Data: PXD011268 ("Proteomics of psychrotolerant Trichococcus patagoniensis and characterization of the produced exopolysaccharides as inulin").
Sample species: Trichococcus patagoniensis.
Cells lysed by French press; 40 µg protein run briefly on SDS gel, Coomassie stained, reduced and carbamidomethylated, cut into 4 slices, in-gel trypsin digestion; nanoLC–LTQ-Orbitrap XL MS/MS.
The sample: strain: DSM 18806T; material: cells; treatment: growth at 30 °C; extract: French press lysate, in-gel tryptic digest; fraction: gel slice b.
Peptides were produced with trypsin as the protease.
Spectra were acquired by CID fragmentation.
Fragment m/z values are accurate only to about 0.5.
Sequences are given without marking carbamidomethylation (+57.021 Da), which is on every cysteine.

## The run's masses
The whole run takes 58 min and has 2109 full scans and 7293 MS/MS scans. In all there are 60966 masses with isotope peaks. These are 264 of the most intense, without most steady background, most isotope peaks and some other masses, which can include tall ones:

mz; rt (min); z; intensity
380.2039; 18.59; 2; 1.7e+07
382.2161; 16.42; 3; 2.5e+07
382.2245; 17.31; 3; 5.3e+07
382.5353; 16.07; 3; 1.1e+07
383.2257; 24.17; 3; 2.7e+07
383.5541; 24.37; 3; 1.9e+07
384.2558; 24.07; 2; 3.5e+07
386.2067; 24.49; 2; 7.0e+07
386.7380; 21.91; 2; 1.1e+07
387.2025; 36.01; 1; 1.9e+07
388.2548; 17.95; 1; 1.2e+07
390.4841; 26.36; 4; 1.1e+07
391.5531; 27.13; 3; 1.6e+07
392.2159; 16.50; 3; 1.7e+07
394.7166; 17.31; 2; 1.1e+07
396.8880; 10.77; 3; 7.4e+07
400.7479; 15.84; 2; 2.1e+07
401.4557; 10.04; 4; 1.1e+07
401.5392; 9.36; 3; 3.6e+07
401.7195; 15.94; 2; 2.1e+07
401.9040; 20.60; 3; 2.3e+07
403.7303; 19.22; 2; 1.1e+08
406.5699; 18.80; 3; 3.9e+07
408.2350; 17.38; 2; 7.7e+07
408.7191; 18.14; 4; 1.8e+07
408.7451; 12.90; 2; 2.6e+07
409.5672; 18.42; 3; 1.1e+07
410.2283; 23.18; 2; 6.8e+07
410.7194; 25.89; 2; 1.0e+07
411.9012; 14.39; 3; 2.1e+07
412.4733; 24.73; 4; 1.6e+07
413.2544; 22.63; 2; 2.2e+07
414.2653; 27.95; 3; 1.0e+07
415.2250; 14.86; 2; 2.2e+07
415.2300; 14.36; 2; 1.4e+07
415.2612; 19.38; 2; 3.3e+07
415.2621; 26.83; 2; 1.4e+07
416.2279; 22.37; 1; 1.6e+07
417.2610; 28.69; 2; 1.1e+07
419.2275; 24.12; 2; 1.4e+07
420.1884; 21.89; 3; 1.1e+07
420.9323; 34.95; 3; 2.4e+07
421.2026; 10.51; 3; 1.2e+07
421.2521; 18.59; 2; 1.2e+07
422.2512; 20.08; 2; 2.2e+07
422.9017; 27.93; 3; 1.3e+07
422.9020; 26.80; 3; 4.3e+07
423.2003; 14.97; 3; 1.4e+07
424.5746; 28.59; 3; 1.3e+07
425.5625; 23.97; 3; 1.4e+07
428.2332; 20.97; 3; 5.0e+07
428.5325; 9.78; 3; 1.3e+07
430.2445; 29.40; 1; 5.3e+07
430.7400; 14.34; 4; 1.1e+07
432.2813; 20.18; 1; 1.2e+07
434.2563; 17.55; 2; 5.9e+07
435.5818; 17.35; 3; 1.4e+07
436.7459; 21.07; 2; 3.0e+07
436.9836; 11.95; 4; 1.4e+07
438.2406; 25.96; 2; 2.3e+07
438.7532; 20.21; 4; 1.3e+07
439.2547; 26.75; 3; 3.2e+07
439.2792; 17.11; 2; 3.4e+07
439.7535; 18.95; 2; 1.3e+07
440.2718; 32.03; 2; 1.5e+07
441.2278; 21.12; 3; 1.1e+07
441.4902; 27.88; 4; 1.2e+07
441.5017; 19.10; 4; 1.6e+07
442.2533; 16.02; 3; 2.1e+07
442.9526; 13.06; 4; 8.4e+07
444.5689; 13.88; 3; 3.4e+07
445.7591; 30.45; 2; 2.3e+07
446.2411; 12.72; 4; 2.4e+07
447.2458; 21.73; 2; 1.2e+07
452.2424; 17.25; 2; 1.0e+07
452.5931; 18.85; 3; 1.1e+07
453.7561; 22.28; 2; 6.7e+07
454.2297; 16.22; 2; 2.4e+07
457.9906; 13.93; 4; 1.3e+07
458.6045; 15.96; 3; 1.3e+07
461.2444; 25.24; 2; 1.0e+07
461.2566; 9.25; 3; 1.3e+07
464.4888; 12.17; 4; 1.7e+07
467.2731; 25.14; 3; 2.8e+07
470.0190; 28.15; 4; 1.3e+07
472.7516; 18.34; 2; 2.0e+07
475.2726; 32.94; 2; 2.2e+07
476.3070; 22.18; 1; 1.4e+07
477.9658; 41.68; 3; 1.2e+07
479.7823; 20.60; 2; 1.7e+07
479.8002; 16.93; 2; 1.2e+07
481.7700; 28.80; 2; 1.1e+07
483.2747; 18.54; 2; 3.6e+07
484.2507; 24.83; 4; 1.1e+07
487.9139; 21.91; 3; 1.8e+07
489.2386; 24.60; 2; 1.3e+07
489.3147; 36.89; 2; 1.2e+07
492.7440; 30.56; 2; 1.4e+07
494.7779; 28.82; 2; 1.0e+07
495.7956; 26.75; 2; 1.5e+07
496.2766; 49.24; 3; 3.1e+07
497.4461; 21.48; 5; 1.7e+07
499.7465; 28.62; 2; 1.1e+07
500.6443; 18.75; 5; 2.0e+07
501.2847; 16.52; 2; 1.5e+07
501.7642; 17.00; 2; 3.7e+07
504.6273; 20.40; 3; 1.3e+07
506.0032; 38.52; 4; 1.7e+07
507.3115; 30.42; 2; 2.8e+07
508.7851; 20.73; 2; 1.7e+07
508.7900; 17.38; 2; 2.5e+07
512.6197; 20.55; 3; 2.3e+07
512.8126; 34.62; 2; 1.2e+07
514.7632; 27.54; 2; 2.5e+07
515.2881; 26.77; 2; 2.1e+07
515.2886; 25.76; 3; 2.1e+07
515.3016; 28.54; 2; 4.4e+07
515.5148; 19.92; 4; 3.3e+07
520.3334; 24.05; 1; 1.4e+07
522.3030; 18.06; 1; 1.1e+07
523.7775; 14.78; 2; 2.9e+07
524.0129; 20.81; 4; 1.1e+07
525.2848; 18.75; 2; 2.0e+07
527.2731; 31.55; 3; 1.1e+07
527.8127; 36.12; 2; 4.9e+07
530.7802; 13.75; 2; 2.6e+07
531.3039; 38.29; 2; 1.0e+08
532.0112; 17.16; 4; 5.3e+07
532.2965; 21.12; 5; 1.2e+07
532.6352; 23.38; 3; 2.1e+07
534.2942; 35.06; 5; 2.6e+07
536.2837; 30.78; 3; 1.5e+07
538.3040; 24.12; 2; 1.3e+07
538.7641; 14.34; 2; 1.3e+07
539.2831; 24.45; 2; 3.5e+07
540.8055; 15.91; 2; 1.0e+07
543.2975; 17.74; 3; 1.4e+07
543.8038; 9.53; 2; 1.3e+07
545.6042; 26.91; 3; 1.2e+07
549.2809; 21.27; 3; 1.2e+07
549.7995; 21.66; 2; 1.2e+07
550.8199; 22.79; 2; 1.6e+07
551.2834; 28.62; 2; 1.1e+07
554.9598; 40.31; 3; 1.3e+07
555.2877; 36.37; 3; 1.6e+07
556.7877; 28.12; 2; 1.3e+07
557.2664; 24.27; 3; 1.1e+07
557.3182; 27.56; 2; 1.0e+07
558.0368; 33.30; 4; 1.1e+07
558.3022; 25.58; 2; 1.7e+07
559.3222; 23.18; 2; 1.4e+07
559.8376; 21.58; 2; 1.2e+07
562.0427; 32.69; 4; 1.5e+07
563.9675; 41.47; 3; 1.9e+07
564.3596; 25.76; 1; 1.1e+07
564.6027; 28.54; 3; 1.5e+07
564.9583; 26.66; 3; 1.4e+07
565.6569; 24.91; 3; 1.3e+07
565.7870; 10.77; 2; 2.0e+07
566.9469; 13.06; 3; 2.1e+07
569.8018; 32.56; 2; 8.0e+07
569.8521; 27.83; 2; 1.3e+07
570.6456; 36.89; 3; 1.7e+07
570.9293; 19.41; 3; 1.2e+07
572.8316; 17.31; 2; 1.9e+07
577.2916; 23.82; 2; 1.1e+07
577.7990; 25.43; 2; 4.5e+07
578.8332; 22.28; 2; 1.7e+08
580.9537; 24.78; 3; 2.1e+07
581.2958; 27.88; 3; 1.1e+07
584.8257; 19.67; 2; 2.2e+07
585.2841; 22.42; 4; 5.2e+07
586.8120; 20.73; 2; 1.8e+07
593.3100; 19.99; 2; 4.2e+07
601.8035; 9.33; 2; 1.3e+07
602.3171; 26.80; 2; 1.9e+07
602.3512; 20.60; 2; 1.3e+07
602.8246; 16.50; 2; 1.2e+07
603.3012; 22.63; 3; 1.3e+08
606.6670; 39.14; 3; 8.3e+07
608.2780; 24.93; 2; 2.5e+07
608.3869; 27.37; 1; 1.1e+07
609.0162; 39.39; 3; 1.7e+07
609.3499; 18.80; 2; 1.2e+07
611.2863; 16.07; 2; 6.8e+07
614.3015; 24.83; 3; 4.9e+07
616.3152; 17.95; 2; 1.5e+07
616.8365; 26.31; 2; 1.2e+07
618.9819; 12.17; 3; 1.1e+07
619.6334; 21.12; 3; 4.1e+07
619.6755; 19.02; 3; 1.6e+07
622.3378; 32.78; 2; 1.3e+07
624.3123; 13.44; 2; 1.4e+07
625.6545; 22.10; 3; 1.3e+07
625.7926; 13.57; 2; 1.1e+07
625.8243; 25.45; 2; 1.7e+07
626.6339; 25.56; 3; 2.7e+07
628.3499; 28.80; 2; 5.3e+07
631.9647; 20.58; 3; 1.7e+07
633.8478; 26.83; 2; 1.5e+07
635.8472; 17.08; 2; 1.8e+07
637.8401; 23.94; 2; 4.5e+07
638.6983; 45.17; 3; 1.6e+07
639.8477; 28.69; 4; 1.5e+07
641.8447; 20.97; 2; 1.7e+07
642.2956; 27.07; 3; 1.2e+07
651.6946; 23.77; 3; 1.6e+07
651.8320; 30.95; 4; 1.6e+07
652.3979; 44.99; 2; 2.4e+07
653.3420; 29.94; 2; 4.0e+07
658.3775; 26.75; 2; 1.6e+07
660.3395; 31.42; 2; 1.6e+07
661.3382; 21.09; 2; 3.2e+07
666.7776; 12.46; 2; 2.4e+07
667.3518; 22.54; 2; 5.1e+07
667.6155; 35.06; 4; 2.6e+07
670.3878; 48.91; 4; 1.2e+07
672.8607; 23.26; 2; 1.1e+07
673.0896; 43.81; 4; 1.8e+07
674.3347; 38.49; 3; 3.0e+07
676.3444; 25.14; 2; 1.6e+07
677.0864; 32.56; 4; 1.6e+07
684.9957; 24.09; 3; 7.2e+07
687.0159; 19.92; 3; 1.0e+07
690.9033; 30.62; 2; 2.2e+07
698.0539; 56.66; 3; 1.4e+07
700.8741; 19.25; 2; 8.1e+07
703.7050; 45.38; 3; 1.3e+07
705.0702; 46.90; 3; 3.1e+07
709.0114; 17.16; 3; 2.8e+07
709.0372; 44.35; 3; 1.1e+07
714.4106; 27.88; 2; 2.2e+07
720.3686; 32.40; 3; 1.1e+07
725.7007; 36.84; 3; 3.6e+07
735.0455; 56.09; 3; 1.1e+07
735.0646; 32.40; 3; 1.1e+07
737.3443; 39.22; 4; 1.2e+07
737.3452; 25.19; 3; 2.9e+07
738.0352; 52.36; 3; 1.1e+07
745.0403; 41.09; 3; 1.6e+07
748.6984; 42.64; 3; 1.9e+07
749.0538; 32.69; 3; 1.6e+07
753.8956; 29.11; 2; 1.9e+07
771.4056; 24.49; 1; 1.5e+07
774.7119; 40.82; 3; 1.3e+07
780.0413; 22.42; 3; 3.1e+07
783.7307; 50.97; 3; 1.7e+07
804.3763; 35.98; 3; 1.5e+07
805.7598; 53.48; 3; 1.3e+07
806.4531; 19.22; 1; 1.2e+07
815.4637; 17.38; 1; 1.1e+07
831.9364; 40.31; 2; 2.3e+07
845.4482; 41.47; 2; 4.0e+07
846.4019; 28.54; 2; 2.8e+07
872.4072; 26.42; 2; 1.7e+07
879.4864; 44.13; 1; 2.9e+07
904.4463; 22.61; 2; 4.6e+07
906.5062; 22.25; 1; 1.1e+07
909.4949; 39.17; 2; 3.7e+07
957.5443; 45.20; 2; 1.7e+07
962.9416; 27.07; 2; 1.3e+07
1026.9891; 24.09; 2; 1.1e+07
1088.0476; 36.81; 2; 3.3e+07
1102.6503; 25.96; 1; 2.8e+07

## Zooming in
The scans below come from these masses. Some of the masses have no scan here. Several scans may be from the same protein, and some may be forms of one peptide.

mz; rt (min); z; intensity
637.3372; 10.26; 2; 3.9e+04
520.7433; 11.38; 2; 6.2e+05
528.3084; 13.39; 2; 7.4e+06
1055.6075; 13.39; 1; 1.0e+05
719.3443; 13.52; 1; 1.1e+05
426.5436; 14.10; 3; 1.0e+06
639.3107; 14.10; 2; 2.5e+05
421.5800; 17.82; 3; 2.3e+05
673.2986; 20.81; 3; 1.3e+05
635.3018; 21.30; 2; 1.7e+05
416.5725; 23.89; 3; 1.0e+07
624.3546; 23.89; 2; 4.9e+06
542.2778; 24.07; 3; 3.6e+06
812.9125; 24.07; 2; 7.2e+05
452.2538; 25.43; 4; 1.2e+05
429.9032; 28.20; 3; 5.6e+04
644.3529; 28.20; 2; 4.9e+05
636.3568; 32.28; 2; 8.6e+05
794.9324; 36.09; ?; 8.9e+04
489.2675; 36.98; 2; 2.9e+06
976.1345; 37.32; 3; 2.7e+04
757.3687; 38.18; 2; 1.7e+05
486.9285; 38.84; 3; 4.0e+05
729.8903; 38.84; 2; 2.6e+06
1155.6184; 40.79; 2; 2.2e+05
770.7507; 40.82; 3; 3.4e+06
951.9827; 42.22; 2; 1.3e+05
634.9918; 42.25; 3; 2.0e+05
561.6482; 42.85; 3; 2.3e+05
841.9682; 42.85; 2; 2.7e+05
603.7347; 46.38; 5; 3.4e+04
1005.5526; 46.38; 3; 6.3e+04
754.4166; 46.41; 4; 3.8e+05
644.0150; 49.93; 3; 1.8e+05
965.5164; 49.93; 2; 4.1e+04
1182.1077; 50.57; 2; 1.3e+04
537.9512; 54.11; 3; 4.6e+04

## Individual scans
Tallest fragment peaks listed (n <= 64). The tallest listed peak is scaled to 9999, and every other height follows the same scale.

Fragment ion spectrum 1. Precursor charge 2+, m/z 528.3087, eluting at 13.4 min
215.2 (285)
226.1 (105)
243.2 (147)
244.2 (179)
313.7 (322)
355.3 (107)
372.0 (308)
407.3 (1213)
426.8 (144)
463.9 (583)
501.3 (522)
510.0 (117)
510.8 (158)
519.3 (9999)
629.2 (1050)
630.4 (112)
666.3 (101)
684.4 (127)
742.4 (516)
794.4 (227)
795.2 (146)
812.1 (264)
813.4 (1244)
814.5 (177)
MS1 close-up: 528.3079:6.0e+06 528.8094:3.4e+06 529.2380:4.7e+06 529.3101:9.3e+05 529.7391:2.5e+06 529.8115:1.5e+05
Peptide: EIALKEQPK, firm
Interpreted peaks: 519.3 is p-H2O 2+, 813.4 is y7, 407.3 is y7 2+, 629.2 is y5, 463.9 is y8 2+, 501.3 is y4, 742.4 is y6, 372.0 is y3, 215.2 is a2, 812.1 is b7, 794.4 is b7-H2O, 814.5 is y7 iso1, 795.2 is b7-H2O iso1, 630.4 is y5 iso1

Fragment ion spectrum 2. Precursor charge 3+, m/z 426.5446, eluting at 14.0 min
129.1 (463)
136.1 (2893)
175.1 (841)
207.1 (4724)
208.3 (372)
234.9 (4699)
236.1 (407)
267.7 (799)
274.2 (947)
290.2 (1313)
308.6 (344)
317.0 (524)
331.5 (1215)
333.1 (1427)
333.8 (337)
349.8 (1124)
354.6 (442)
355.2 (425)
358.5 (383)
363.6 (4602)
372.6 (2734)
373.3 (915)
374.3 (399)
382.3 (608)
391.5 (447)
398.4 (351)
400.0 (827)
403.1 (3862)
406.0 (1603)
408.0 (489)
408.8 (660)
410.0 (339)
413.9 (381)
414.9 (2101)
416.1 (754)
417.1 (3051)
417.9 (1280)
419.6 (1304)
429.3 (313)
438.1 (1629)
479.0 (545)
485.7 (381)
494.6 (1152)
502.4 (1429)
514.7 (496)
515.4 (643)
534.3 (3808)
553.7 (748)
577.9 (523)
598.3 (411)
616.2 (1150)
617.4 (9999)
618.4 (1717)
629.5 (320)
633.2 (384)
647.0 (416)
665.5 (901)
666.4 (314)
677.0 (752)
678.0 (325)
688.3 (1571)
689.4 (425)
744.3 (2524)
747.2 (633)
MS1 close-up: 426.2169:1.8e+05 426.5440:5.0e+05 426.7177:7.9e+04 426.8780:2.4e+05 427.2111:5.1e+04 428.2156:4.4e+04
Peptide: KQEETQMLDR, firm
Interpreted peaks: 363.6 is b6-H2O 2+, 403.1 is y3, 534.3 is y4, 372.6 is b6 2+, 744.3 is b6, 502.4 is y8-H2O 2+, 290.2 is y2, 331.5 is y5 2+, 494.6 is b8 2+, 616.2 is b5, 175.1 is y1, 382.3 is y6 2+, 308.6 is b5 2+

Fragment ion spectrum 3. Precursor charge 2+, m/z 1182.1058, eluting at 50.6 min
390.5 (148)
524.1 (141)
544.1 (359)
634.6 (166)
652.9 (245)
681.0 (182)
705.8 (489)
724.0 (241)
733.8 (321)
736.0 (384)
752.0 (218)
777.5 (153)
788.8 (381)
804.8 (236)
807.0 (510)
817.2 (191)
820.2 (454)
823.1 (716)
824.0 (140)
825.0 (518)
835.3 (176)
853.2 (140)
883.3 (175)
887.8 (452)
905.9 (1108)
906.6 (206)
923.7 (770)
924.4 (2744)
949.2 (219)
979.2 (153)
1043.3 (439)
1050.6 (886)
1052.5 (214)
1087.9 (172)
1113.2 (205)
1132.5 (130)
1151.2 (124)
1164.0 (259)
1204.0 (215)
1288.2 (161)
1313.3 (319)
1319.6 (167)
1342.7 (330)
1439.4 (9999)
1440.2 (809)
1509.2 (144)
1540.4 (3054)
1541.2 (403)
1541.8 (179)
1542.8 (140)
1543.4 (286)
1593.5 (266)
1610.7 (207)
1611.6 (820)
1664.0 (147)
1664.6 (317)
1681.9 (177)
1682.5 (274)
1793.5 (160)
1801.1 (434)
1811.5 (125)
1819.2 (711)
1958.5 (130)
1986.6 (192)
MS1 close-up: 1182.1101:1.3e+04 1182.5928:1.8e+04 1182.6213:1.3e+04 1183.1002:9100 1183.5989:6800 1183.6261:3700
Peptide: AVSFFEAATPEYTEYIGQVIK, firm
Interpreted peaks: 1439.4 is y12, 1540.4 is y13, 924.4 is b9, 1050.6 is y9, 1611.6 is y14, 823.1 is b8, 820.2 is y7, 544.1 is y5, 1342.7 is y11, 1313.3 is b12, 1664.6 is y15-H2O, 1543.4 is b14, 1682.5 is y15, 1593.5 is y14-H2O, 724.0 is a7, 949.2 is y8, 752.0 is b7, 906.6 is y16 2+, 824.0 is b8 iso1

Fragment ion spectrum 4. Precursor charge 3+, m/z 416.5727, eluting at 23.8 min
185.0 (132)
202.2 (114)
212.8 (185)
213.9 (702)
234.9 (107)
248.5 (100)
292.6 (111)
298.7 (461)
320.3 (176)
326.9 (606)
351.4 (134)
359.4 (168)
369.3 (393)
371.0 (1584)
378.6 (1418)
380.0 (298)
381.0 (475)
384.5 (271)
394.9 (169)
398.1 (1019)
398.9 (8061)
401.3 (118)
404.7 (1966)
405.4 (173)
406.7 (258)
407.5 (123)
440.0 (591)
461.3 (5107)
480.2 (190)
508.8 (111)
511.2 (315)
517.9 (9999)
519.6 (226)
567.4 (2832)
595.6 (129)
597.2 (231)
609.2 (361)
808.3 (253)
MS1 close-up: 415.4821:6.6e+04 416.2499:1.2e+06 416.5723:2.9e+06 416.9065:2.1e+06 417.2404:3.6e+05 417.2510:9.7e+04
Peptide: GGVILAKEEFGK, firm
Interpreted peaks: 517.9 is y9 2+, 461.3 is y8 2+, 567.4 is y10 2+, 404.7 is y7 2+, 378.6 is y10 3+, 213.9 is b3, 326.9 is b4, 369.3 is y6 2+, 609.2 is y5, 511.2 is b6, 384.5 is b8 2+, 808.3 is y7

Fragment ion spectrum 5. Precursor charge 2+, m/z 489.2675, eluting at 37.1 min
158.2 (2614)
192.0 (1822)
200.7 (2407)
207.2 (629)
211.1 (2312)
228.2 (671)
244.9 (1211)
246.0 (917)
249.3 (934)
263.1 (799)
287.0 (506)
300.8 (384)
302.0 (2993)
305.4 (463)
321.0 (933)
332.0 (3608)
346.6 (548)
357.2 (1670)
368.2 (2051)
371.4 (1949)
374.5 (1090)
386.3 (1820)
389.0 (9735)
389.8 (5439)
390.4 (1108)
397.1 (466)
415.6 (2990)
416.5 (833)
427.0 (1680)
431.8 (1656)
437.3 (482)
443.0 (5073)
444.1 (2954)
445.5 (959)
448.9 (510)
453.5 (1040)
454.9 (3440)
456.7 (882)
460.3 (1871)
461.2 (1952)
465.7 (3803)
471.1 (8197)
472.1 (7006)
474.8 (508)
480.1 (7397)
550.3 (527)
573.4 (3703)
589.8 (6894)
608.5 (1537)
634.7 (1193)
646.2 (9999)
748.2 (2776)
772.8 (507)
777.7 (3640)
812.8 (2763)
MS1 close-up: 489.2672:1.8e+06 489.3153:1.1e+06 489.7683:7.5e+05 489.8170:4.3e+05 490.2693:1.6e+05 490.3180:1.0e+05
Peptide: not identified

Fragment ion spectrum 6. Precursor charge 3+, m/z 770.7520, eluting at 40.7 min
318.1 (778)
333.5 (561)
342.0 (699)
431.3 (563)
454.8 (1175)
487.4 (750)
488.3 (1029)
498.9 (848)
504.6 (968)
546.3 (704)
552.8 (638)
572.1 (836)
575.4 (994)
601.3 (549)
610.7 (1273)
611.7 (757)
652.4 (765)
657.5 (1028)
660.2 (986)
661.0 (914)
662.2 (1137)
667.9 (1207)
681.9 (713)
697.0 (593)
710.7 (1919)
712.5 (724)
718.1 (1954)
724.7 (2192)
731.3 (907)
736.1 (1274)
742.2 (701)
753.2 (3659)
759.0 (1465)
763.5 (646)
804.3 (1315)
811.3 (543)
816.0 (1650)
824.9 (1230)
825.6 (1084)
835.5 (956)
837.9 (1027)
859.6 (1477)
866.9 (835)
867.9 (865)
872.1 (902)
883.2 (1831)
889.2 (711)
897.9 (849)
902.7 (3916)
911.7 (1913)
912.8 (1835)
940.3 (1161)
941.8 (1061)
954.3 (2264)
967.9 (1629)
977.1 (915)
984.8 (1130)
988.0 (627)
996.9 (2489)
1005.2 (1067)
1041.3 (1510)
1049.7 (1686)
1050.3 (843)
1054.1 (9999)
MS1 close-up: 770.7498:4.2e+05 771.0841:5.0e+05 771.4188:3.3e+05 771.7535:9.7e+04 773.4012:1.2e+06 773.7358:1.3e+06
Peptide: VISGGTDNHLLLLDVTSSGLNGK, firm
Interpreted peaks: 1054.1 is b21 2+, 996.9 is b20 2+ or y20-H2O 2+, 1049.7 is y21 2+, 859.6 is b17-H2O 2+, 610.7 is b12 2+, 824.9 is b16 2+, 662.2 is y7, 488.3 is y5, 575.4 is y6, 318.1 is y3, 763.5 is y8, 431.3 is y4

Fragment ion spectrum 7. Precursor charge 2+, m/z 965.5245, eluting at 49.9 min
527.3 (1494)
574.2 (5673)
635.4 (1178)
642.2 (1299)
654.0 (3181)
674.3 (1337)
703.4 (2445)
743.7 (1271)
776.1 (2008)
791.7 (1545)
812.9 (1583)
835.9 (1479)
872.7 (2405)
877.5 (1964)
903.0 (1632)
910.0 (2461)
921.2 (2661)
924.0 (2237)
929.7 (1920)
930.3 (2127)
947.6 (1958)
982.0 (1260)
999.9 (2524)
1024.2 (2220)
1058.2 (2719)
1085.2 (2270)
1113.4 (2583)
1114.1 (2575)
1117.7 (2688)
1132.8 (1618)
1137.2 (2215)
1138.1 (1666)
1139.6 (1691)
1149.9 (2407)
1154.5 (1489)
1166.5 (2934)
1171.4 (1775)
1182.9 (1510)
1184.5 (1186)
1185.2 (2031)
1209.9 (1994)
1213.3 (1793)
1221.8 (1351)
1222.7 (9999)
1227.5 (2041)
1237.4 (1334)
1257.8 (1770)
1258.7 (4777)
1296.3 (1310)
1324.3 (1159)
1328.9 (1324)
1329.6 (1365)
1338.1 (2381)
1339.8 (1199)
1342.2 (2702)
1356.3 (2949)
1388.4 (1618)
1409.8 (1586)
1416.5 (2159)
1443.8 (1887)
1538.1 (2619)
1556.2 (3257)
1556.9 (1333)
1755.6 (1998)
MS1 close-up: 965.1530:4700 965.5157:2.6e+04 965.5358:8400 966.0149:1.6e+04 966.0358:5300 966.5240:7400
Peptide: ISDVVSASLQNIESLAQR, firm
Interpreted peaks: 574.2 is y5, 1258.7 is y11, 654.0 is b7-H2O, 1058.2 is y9, 703.4 is y6, 1416.5 is y13, 930.3 is y8, 1227.5 is b12, 1755.6 is b17, 1171.4 is y10, 1154.5 is y10-NH3, 1329.6 is y12

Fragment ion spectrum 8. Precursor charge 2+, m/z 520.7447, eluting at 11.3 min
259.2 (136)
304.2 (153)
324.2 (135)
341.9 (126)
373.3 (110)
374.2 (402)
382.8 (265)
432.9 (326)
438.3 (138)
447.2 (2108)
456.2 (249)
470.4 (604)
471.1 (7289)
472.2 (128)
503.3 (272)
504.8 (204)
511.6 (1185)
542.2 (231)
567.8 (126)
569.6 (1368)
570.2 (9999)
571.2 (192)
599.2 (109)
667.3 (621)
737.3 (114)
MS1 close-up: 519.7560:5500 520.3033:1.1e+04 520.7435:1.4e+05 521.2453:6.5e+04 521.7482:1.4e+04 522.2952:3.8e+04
Peptide: FREHPPEE, firm
Interpreted peaks: 570.2 is b4, 471.1 is y4, 447.2 is y7 2+ or b7 2+, 511.6 is p-H2O 2+, 667.3 is b5, 374.2 is y3, 382.8 is b6 2+, 571.2 is b4 iso1, 472.2 is y4 iso1

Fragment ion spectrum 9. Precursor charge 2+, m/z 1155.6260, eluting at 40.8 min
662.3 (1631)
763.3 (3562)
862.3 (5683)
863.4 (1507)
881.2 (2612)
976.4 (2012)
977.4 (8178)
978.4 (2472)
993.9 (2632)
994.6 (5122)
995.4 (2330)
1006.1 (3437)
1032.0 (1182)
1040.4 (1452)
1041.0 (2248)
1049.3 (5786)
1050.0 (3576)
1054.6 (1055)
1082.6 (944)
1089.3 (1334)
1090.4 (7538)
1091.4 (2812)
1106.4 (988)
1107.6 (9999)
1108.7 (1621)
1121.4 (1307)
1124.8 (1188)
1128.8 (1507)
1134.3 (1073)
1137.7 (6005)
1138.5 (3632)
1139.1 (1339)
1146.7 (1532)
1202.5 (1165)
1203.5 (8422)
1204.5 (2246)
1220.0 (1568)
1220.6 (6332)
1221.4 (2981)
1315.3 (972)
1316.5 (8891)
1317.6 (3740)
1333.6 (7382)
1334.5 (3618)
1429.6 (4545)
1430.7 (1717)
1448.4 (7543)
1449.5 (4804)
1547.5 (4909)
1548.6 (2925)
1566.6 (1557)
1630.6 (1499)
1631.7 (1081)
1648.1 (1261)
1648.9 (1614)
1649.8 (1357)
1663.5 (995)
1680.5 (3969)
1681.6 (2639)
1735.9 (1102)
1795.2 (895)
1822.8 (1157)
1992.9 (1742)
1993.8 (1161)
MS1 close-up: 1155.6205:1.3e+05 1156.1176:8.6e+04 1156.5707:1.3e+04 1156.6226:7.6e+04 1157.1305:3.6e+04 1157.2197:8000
Same neutral mass as scan 6, at another charge and at about the same time. Shared peaks include that scan's y7, y8 and y21 2+.
Peptide: VISGGTDNHLLLLDVTSSGLNGK, firm
Interpreted peaks: 1107.6 is b11, 1316.5 is y13, 1203.5 is y12, 977.4 is y10, 1448.4 is b14, 1090.4 is y11, 1333.6 is b13, 1220.6 is b12, 1049.3 is y21 2+, 862.3 is y9, 994.6 is b10, 1547.5 is b15, 1449.5 is b14 iso1, 1429.6 is y14, 1680.5 is y16, 1317.6 is y13 iso1, 1334.5 is b13 iso1, 763.3 is y8, 1006.1 is y20 2+, 1221.4 is b12 iso1, 1548.6 is b15 iso1, 1091.4 is y11 iso1, 1681.6 is y16 iso1, 881.2 is b9, 978.4 is y10 iso1, 995.4 is b10 iso1, 1204.5 is y12 iso1, 976.4 is b10-H2O, 1992.9 is b20, 1430.7 is y14 iso1, 662.3 is y7, 1108.7 is b11 iso1, 1648.9 is b16, 1566.6 is y15, 1146.7 is p-H2O 2+, 863.4 is y9 iso1, 1649.8 is b16 iso1, 1089.3 is b11-H2O, 1202.5 is b12-H2O, 1993.8 is b20 iso1, 1822.8 is b18, 1735.9 is b17, 1082.6 is b22 2+

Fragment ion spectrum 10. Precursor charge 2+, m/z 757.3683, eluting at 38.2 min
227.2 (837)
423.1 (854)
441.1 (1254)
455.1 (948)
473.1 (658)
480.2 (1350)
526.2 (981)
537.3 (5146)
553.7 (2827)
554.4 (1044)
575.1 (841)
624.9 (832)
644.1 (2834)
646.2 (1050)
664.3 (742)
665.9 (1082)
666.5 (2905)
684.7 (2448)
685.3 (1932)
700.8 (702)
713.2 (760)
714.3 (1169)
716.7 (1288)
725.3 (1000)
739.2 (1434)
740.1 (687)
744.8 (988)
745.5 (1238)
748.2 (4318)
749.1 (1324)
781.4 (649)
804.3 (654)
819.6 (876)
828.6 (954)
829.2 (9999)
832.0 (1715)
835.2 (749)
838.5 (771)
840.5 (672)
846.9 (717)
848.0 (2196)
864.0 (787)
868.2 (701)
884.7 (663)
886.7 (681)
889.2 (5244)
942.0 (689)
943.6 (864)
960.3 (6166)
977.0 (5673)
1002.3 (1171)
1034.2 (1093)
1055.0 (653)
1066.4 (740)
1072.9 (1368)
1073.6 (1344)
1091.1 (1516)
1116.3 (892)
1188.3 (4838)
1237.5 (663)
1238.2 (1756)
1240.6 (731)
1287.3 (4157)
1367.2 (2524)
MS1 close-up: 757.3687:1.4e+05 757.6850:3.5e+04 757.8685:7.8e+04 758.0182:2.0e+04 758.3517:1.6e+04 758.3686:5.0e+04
Peptide: LIVDLMYEGGM[Oxidation]EK, firm
Interpreted peaks: 829.2 is y7, 960.3 is y8, 537.3 is y9 2+ or y5, 1188.3 is y10, 748.2 is p-H2O 2+, 1287.3 is y11, 644.1 is y11 2+, 685.3 is b6, 1238.2 is b11, 480.2 is y4, 441.1 is b4, 1034.2 is b9, 665.9 is y6, 554.4 is b5, 526.2 is a5, 423.1 is y3 or b4-H2O, 227.2 is b2, 700.8 is y12 2+, 942.0 is y8-H2O

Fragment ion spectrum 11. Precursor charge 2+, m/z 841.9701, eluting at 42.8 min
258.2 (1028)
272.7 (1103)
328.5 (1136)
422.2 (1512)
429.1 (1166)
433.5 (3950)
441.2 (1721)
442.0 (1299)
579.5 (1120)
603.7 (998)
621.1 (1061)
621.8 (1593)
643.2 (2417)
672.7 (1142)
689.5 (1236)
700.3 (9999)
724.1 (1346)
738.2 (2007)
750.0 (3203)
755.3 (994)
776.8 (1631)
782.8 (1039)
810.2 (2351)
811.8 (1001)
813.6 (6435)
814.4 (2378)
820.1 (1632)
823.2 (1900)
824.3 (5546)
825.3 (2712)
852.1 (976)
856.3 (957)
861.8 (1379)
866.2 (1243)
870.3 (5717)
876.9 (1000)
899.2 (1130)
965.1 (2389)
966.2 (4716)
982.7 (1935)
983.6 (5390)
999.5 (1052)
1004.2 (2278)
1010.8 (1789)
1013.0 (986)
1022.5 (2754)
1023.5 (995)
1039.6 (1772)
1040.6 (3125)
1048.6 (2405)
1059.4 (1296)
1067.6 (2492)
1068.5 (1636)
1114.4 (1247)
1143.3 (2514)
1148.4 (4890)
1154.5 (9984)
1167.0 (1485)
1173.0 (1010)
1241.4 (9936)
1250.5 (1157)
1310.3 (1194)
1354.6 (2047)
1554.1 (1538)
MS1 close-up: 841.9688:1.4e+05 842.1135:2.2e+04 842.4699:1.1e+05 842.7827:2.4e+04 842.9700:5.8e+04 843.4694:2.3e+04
Peptide: TNLISPMIIGPIGNSR, good
Interpreted peaks: 700.3 is y7, 1154.5 is y11, 1241.4 is y12, 813.6 is y8, 870.3 is b8, 983.6 is b9, 1040.6 is b10, 1022.5 is b10-H2O, 643.2 is y6, 814.4 is y8 iso1, 1354.6 is y13, 1250.5 is b12, 1023.5 is b10-H2O iso1

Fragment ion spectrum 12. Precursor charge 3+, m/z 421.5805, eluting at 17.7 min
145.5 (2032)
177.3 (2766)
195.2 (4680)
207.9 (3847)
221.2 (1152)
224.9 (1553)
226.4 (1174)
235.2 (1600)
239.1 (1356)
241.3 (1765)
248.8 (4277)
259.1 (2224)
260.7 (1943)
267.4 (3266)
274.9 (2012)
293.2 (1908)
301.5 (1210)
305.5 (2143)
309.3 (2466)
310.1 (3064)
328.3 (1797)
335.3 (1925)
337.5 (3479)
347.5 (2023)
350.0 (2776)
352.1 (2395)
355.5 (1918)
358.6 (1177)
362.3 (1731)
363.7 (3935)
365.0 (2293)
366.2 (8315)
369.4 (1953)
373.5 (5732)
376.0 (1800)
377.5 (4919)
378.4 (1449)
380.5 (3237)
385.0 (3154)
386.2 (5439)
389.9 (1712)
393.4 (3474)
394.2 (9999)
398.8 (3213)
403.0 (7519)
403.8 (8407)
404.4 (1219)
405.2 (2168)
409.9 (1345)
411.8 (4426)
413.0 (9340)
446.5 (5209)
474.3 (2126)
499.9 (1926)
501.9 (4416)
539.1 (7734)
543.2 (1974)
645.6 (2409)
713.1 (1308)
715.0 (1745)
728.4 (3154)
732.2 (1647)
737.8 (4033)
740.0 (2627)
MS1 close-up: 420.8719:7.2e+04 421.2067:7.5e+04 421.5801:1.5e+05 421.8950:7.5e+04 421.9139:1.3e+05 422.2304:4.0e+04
Peptide: unassigned

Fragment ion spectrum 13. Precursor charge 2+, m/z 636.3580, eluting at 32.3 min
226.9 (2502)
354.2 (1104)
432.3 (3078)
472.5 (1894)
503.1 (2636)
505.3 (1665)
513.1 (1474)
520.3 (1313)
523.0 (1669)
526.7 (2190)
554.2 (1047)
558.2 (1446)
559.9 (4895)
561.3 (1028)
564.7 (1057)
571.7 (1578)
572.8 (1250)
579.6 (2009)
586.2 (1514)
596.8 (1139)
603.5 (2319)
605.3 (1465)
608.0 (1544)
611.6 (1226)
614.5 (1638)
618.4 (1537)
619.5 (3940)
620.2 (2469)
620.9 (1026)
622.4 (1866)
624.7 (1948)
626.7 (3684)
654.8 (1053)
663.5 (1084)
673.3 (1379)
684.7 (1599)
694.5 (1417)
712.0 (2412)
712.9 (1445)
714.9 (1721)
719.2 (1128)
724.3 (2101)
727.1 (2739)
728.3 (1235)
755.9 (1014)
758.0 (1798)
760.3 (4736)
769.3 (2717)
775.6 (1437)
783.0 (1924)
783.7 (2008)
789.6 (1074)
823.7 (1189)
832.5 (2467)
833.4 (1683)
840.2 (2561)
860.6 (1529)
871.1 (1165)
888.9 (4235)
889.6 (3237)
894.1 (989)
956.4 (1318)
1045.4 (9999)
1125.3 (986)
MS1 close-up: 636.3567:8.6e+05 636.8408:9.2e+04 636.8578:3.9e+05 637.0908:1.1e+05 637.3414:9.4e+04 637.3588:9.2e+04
Peptide: IIGVESLGAPGMK, firm
Interpreted peaks: 1045.4 is y11, 559.9 is y6, 760.3 is y8, 888.9 is y9, 432.3 is y4, 769.3 is b8, 503.1 is y5, 840.2 is b9, 226.9 is b2, 579.6 is y12 2+, 673.3 is y7, 1125.3 is b12

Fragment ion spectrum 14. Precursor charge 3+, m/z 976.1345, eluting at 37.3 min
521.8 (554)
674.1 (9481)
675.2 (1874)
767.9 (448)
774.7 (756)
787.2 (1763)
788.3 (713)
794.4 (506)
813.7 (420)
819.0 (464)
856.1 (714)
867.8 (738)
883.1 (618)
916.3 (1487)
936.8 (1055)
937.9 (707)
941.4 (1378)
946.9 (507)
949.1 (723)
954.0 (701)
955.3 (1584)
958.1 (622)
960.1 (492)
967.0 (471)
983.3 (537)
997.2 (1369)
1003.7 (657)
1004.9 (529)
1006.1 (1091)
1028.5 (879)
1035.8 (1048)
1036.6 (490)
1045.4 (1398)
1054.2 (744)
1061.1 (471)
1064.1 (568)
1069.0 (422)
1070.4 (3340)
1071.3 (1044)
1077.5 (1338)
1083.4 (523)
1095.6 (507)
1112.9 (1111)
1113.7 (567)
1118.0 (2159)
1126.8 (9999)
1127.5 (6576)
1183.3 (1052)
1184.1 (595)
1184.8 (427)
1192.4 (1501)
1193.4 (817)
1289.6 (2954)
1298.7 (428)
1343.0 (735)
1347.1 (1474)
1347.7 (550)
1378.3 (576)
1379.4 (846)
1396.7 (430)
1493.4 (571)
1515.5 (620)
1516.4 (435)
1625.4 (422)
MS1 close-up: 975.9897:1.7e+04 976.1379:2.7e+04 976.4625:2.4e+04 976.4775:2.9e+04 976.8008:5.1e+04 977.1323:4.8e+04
Peptide: LQKEEDIVVESYDGEFEEIPEVDSK, firm
Interpreted peaks: 1126.8 is b19 2+, 674.1 is y6, 1070.4 is b18 2+, 1289.6 is b22 2+, 1118.0 is b19-H2O 2+, 675.2 is y6 iso1, 787.2 is y7, 955.3 is b8, 1192.4 is y10, 916.3 is y8, 1347.1 is b23 2+, 1045.4 is y9, 941.4 is b16 2+, 997.2 is b17-H2O 2+ or b17-NH3 2+, 1006.1 is b17 2+, 936.8 is y16 2+, 1183.3 is b10, 1035.8 is y18 2+, 1193.4 is y10 iso1, 774.7 is b13 2+, 1054.2 is b9, 867.8 is b15 2+, 1343.0 is y23 2+, 856.1 is b7, 788.3 is y7 iso1, 1378.3 is y12, 1493.4 is y13

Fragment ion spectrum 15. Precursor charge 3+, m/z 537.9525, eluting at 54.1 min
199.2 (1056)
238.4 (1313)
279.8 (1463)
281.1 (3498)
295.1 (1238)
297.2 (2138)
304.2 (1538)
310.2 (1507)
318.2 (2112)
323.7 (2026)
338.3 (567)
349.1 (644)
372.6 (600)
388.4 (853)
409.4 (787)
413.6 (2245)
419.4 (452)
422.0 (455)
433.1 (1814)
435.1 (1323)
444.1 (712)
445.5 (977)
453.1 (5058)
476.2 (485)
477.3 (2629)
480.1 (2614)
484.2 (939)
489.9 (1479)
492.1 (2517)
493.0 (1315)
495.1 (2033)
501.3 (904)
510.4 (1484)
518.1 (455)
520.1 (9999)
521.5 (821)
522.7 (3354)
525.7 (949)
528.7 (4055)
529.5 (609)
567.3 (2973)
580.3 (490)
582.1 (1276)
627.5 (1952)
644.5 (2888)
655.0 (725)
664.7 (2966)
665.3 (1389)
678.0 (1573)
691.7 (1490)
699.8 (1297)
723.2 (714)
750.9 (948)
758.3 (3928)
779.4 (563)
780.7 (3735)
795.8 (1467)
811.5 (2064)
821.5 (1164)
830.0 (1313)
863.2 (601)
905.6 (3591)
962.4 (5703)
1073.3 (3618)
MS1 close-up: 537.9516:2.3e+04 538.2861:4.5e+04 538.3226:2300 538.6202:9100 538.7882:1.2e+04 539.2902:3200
Peptide: unknown

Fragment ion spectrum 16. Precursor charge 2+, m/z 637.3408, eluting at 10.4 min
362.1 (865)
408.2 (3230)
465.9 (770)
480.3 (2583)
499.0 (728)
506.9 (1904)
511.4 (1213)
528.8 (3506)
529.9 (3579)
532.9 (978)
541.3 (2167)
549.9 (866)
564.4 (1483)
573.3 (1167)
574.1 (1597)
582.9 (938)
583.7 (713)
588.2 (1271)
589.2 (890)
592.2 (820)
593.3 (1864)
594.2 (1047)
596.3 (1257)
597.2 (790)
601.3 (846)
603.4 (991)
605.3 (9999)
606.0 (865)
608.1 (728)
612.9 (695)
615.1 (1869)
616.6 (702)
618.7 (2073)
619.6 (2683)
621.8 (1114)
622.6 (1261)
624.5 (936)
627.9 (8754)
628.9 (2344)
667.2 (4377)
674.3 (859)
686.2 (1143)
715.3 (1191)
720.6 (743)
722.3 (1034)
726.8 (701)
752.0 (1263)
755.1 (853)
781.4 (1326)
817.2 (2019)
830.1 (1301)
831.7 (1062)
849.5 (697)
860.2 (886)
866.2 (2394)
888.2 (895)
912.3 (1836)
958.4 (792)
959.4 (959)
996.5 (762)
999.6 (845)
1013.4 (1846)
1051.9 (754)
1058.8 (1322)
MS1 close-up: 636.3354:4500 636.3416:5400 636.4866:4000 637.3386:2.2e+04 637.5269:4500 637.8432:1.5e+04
Peptide: M[Oxidation]IFAKPAHSQK, firm
Interpreted peaks: 627.9 is p-H2O 2+, 667.2 is y6, 408.2 is b3, 866.2 is y8, 1013.4 is y9, 912.3 is b8, 686.2 is b6-H2O, 362.1 is y3, 996.5 is y9-NH3, 499.0 is y4

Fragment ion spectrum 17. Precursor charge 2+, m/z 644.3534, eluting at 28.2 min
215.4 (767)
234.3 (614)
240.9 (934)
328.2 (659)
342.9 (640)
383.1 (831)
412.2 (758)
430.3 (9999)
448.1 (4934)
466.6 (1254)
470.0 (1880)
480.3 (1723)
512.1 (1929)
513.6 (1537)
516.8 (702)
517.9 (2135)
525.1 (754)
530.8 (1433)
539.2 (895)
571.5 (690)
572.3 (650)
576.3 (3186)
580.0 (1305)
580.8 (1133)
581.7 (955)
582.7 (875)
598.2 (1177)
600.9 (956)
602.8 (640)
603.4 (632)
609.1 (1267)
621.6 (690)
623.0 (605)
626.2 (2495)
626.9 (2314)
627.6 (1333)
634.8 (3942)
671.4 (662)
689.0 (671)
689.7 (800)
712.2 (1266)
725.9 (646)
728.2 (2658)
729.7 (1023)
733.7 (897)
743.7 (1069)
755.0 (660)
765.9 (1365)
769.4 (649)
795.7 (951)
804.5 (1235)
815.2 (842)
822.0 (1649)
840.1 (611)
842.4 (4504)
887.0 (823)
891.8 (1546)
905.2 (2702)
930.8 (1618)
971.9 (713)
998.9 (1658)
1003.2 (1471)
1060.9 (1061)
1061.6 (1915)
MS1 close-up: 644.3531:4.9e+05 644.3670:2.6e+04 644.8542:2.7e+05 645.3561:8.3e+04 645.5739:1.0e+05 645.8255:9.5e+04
Compared with scan 13, this peptide measures about 15.99 Da heavier. The peaks in common include that scan's b8. Shifted by that mass: that scan's y4 to 448.1, y6 to 576.3, y9 to 905.2, y11 to 1061.6.
Peptide: IIGVESLGAPGM[Oxidation]K, firm
Interpreted peaks: 430.3 is y4-H2O, 448.1 is y4, 576.3 is y6, 905.2 is y9, 512.1 is b5, 1061.6 is y11, 712.2 is b7, 383.1 is b4, 769.4 is b8

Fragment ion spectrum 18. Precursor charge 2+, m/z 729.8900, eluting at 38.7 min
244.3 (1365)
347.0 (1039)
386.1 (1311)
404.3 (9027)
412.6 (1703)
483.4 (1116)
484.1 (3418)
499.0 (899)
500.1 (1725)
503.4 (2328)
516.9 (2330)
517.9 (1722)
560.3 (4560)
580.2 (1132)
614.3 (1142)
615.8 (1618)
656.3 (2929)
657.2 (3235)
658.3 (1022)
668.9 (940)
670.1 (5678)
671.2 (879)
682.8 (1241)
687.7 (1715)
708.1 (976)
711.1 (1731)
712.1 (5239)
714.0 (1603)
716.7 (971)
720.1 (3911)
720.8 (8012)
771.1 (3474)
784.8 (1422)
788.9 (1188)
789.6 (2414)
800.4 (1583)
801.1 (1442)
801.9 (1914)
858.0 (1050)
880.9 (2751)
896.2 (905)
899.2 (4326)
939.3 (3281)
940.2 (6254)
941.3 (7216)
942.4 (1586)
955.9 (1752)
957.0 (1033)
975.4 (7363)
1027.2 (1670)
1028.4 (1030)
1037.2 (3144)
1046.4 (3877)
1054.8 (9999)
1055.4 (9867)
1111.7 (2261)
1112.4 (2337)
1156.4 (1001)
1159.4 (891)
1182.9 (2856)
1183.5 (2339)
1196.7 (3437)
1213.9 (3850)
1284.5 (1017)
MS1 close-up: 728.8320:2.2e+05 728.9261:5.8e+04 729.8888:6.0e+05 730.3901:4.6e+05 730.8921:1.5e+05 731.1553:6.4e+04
Peptide: DLALAWTQGVGATR, firm
Interpreted peaks: 1055.4 is b10, 404.3 is y4, 720.8 is p-H2O 2+, 975.4 is y9, 670.1 is b6, 560.3 is y6, 899.2 is b8, 1046.4 is y10, 771.1 is b7, 484.1 is b5, 1183.5 is b12, 1112.4 is b11, 503.4 is y5, 615.8 is y12 2+, 386.1 is y4-H2O or y8-H2O 2+, 580.2 is y11 2+, 347.0 is y3, 1284.5 is b13, 1159.4 is y11, 671.2 is b6 iso1

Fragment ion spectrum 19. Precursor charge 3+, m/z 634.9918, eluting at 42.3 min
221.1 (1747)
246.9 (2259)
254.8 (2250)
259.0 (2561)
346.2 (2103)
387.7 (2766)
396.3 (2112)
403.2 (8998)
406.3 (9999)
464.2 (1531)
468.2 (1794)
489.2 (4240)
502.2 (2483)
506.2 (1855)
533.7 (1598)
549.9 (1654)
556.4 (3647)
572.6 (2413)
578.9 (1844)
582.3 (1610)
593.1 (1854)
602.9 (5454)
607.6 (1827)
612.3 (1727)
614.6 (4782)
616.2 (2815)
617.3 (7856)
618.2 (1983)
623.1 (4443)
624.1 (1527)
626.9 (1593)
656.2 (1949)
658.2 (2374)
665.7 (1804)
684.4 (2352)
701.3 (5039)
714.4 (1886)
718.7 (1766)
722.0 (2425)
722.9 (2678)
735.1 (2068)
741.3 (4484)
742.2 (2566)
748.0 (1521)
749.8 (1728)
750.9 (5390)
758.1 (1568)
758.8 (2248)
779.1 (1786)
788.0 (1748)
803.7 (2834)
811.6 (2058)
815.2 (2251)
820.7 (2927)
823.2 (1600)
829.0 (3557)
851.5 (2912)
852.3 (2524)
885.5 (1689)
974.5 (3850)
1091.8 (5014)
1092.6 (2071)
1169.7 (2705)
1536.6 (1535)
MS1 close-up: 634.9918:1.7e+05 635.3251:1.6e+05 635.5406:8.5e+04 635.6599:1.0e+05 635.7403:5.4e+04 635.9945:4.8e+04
Peptide: [Acetyl]-SEEANSVSFVPVIVGGNR, firm
Interpreted peaks: 406.3 is y8 2+, 403.2 is y4, 750.9 is b14 2+, 701.3 is b13 2+, 741.3 is b7-H2O, 722.9 is y14 2+, 742.2 is b7-H2O iso1, 259.0 is b2, 502.2 is y5, 572.6 is y11 2+, 758.8 is y15 2+, 346.2 is y3, 1092.6 is b10, 811.6 is y8, 714.4 is y7, 665.7 is y13 2+, 823.2 is y16 2+

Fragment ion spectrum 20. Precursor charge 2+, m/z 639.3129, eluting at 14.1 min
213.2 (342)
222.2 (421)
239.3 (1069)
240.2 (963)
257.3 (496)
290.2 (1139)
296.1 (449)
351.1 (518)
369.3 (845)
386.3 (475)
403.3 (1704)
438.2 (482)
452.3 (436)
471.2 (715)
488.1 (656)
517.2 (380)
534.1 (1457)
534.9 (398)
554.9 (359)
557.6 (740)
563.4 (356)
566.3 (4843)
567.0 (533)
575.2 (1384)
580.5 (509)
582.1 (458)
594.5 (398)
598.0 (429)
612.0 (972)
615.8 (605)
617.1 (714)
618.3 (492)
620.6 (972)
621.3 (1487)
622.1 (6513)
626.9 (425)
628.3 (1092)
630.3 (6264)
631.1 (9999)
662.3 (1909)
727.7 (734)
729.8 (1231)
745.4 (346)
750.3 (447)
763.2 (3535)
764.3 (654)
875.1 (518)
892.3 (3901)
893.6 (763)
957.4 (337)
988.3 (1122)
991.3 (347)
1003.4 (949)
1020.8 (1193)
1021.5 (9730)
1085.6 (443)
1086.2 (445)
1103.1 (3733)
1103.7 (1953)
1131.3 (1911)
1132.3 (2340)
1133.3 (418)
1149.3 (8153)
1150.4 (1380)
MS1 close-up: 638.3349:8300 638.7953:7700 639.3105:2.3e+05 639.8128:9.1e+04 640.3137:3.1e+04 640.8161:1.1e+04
The same neutral mass as scan 2, in a different charge state and at about the same time. The peaks in common include that scan's y2, y3 and y4.
Peptide: KQEETQMLDR, firm
Interpreted peaks: 631.1 is p-NH3 2+, 1021.5 is y8, 1149.3 is y9, 630.3 is p-H2O 2+, 566.3 is y9-H2O 2+, 892.3 is y7, 763.2 is y6, 1132.3 is y9-NH3, 1131.3 is y9-H2O, 662.3 is y5, 403.3 is y3, 534.1 is y4, 575.2 is y9 2+, 1150.4 is y9 iso1, 290.2 is y2, 988.3 is b8, 239.3 is b2-H2O, 1003.4 is y8-H2O, 369.3 is b3-NH3, 764.3 is y6 iso1, 257.3 is b2, 1133.3 is y9-NH3 iso1, 534.9 is y4 iso1, 517.2 is y4-NH3, 745.4 is y6-H2O

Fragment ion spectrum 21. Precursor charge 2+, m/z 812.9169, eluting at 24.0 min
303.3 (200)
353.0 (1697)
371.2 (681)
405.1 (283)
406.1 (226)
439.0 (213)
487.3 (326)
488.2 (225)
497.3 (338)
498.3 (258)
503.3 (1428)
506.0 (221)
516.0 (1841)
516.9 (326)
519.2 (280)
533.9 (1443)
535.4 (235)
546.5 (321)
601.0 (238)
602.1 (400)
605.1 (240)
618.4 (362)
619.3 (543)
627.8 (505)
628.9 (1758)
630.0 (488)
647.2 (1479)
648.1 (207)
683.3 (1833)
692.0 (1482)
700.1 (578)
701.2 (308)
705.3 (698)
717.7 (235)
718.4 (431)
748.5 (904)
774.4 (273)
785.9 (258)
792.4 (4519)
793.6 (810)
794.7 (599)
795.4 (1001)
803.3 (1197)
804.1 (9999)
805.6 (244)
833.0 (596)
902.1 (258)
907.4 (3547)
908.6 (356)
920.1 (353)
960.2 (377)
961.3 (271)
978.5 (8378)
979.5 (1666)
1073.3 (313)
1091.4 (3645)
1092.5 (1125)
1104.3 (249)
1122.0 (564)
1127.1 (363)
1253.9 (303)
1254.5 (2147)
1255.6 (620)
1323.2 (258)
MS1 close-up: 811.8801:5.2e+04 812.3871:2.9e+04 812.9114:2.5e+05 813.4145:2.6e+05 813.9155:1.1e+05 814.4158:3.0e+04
Peptide: ELQYIADSSDSLKR, firm
Interpreted peaks: 804.1 is p-H2O 2+, 978.5 is y9, 792.4 is y7, 1091.4 is y10, 907.4 is y8, 1254.5 is y11, 516.0 is b4-H2O, 353.0 is b3-H2O, 979.5 is y9 iso1, 692.0 is y12 2+, 647.2 is b5, 503.3 is y4, 1092.5 is y10 iso1, 748.5 is y13 2+, 793.6 is y7 iso1, 705.3 is y6, 371.2 is b3, 1255.6 is y11 iso1, 619.3 is a5, 627.8 is y11 2+, 718.4 is b6, 618.4 is y5, 516.9 is b4-H2O iso1, 774.4 is y7-H2O, 1104.3 is b10-H2O, 648.1 is b5 iso1, 303.3 is y2

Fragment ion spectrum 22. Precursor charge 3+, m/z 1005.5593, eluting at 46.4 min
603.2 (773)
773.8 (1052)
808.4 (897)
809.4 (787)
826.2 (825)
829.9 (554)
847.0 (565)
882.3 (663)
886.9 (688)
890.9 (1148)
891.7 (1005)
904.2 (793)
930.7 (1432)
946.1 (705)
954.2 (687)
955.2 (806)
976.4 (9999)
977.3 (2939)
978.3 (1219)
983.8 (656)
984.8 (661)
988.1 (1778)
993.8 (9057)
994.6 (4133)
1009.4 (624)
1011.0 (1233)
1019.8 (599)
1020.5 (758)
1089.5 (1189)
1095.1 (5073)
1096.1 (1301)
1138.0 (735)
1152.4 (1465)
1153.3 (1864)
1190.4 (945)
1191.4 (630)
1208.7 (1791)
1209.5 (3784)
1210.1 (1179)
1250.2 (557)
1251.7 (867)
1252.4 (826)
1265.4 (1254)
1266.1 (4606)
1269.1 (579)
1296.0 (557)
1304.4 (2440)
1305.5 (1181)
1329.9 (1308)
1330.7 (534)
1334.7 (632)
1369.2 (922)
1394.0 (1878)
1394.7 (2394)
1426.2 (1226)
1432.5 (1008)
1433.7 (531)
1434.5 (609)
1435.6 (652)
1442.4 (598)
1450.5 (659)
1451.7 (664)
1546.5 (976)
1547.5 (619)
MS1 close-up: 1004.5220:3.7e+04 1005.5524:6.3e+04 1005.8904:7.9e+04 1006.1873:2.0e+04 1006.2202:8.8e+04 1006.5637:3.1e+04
Peptide: QVEKLLDTVEITVNKNTIPFETLGANK, firm
Interpreted peaks: 976.4 is y9, 1095.1 is y20 2+, 1266.1 is y23 2+, 1209.5 is y22 2+, 977.3 is y9 iso1, 1394.7 is y25 2+, 1152.4 is y21 2+, 930.7 is y17 2+, 1329.9 is y24 2+, 1011.0 is b18-H2O 2+, 1089.5 is y10, 773.8 is y14 2+, 1432.5 is y13, 1190.4 is y11, 808.4 is b7-H2O, 1251.7 is b11-NH3, 826.2 is b7, 603.2 is y6, 886.9 is y24 3+, 1451.7 is b13-NH3, 1191.4 is y11 iso1, 1009.4 is b9-NH3, 847.0 is b15-H2O 2+, 1433.7 is y13 iso1

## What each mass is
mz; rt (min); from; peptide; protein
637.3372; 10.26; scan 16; M[Oxidation]IFAKPAHSQK; Uncharacterized protein YacL (A0A2T5IJJ4)
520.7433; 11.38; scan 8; FREHPPEE; D-aspartate ligase (A0A2T5IR18)
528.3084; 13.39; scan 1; EIALKEQPK; glyA
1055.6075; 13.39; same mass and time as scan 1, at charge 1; EIALKEQPK; glyA
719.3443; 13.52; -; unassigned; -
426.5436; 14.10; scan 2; KQEETQMLDR; Uncharacterized protein YacL (A0A2T5IJJ4)
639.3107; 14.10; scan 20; KQEETQMLDR; Uncharacterized protein YacL (A0A2T5IJJ4)
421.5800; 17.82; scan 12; unassigned; -
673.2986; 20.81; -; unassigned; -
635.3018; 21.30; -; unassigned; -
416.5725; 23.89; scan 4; GGVILAKEEFGK; glyA
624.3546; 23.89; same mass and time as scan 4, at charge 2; GGVILAKEEFGK; glyA
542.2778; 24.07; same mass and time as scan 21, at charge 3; ELQYIADSSDSLKR; Uncharacterized protein YacL (A0A2T5IJJ4)
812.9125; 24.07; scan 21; ELQYIADSSDSLKR; Uncharacterized protein YacL (A0A2T5IJJ4)
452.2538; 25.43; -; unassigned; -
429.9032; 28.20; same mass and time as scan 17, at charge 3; IIGVESLGAPGM[Oxidation]K; ilvA
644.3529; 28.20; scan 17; IIGVESLGAPGM[Oxidation]K; ilvA
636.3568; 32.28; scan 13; IIGVESLGAPGMK; ilvA
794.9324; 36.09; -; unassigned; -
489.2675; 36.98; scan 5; unassigned; -
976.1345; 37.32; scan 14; LQKEEDIVVESYDGEFEEIPEVDSK; Uncharacterized protein YacL (A0A2T5IJJ4)
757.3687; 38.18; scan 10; LIVDLMYEGGM[Oxidation]EK; ilvC
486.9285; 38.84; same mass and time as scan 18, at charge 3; DLALAWTQGVGATR; ilvC
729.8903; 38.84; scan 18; DLALAWTQGVGATR; ilvC
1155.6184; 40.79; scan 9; VISGGTDNHLLLLDVTSSGLNGK; glyA
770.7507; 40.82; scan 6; VISGGTDNHLLLLDVTSSGLNGK; glyA
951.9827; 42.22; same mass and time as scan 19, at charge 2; [Acetyl]-SEEANSVSFVPVIVGGNR; D-aspartate ligase (A0A2T5IR18)
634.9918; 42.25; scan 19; [Acetyl]-SEEANSVSFVPVIVGGNR; D-aspartate ligase (A0A2T5IR18)
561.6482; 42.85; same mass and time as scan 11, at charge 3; TNLISPMIIGPIGNSR; D-aspartate ligase (A0A2T5IR18)
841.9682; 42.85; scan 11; TNLISPMIIGPIGNSR; D-aspartate ligase (A0A2T5IR18)
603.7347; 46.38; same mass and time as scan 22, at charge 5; QVEKLLDTVEITVNKNTIPFETLGANK; glyA
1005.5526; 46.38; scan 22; QVEKLLDTVEITVNKNTIPFETLGANK; glyA
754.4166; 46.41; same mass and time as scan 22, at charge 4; QVEKLLDTVEITVNKNTIPFETLGANK; glyA
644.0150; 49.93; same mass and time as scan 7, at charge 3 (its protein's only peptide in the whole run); ISDVVSASLQNIESLAQR; Replicative DNA helicase (A0A2T5IIJ9) (rests on one peptide)
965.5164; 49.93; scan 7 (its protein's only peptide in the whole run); ISDVVSASLQNIESLAQR; Replicative DNA helicase (A0A2T5IIJ9) (rests on one peptide)
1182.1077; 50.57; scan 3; AVSFFEAATPEYTEYIGQVIK; glyA
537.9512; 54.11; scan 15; unassigned; -

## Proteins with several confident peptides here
- Scans 1, 3, 4, 6, 9 and 22: 5 peptides of Serine hydroxymethyltransferase (glyA, A0A2T5IN50). These scans cover residues 151-159, 227-238, 261-281 and 297-346 of its 412 residues.
- Scans 2, 14, 16, 20 and 21: 4 peptides of Uncharacterized protein YacL (C8U37_11172, A0A2T5IJJ4). These scans cover residues 146-155, 199-212, 225-249 and 351-361 of its 364 residues.
- Scans 8, 11 and 19: 3 peptides of D-aspartate ligase (C8U37_101106, A0A2T5IR18). These scans cover residues 2-19, 36-51 and 398-405 of its 405 residues.
- Scans 10 and 18: 2 peptides of Ketol-acid reductoisomerase (NADP(+)) (ilvC, A0A2T5IKW6). These scans cover residues 162-175 and 233-245 of its 331 residues.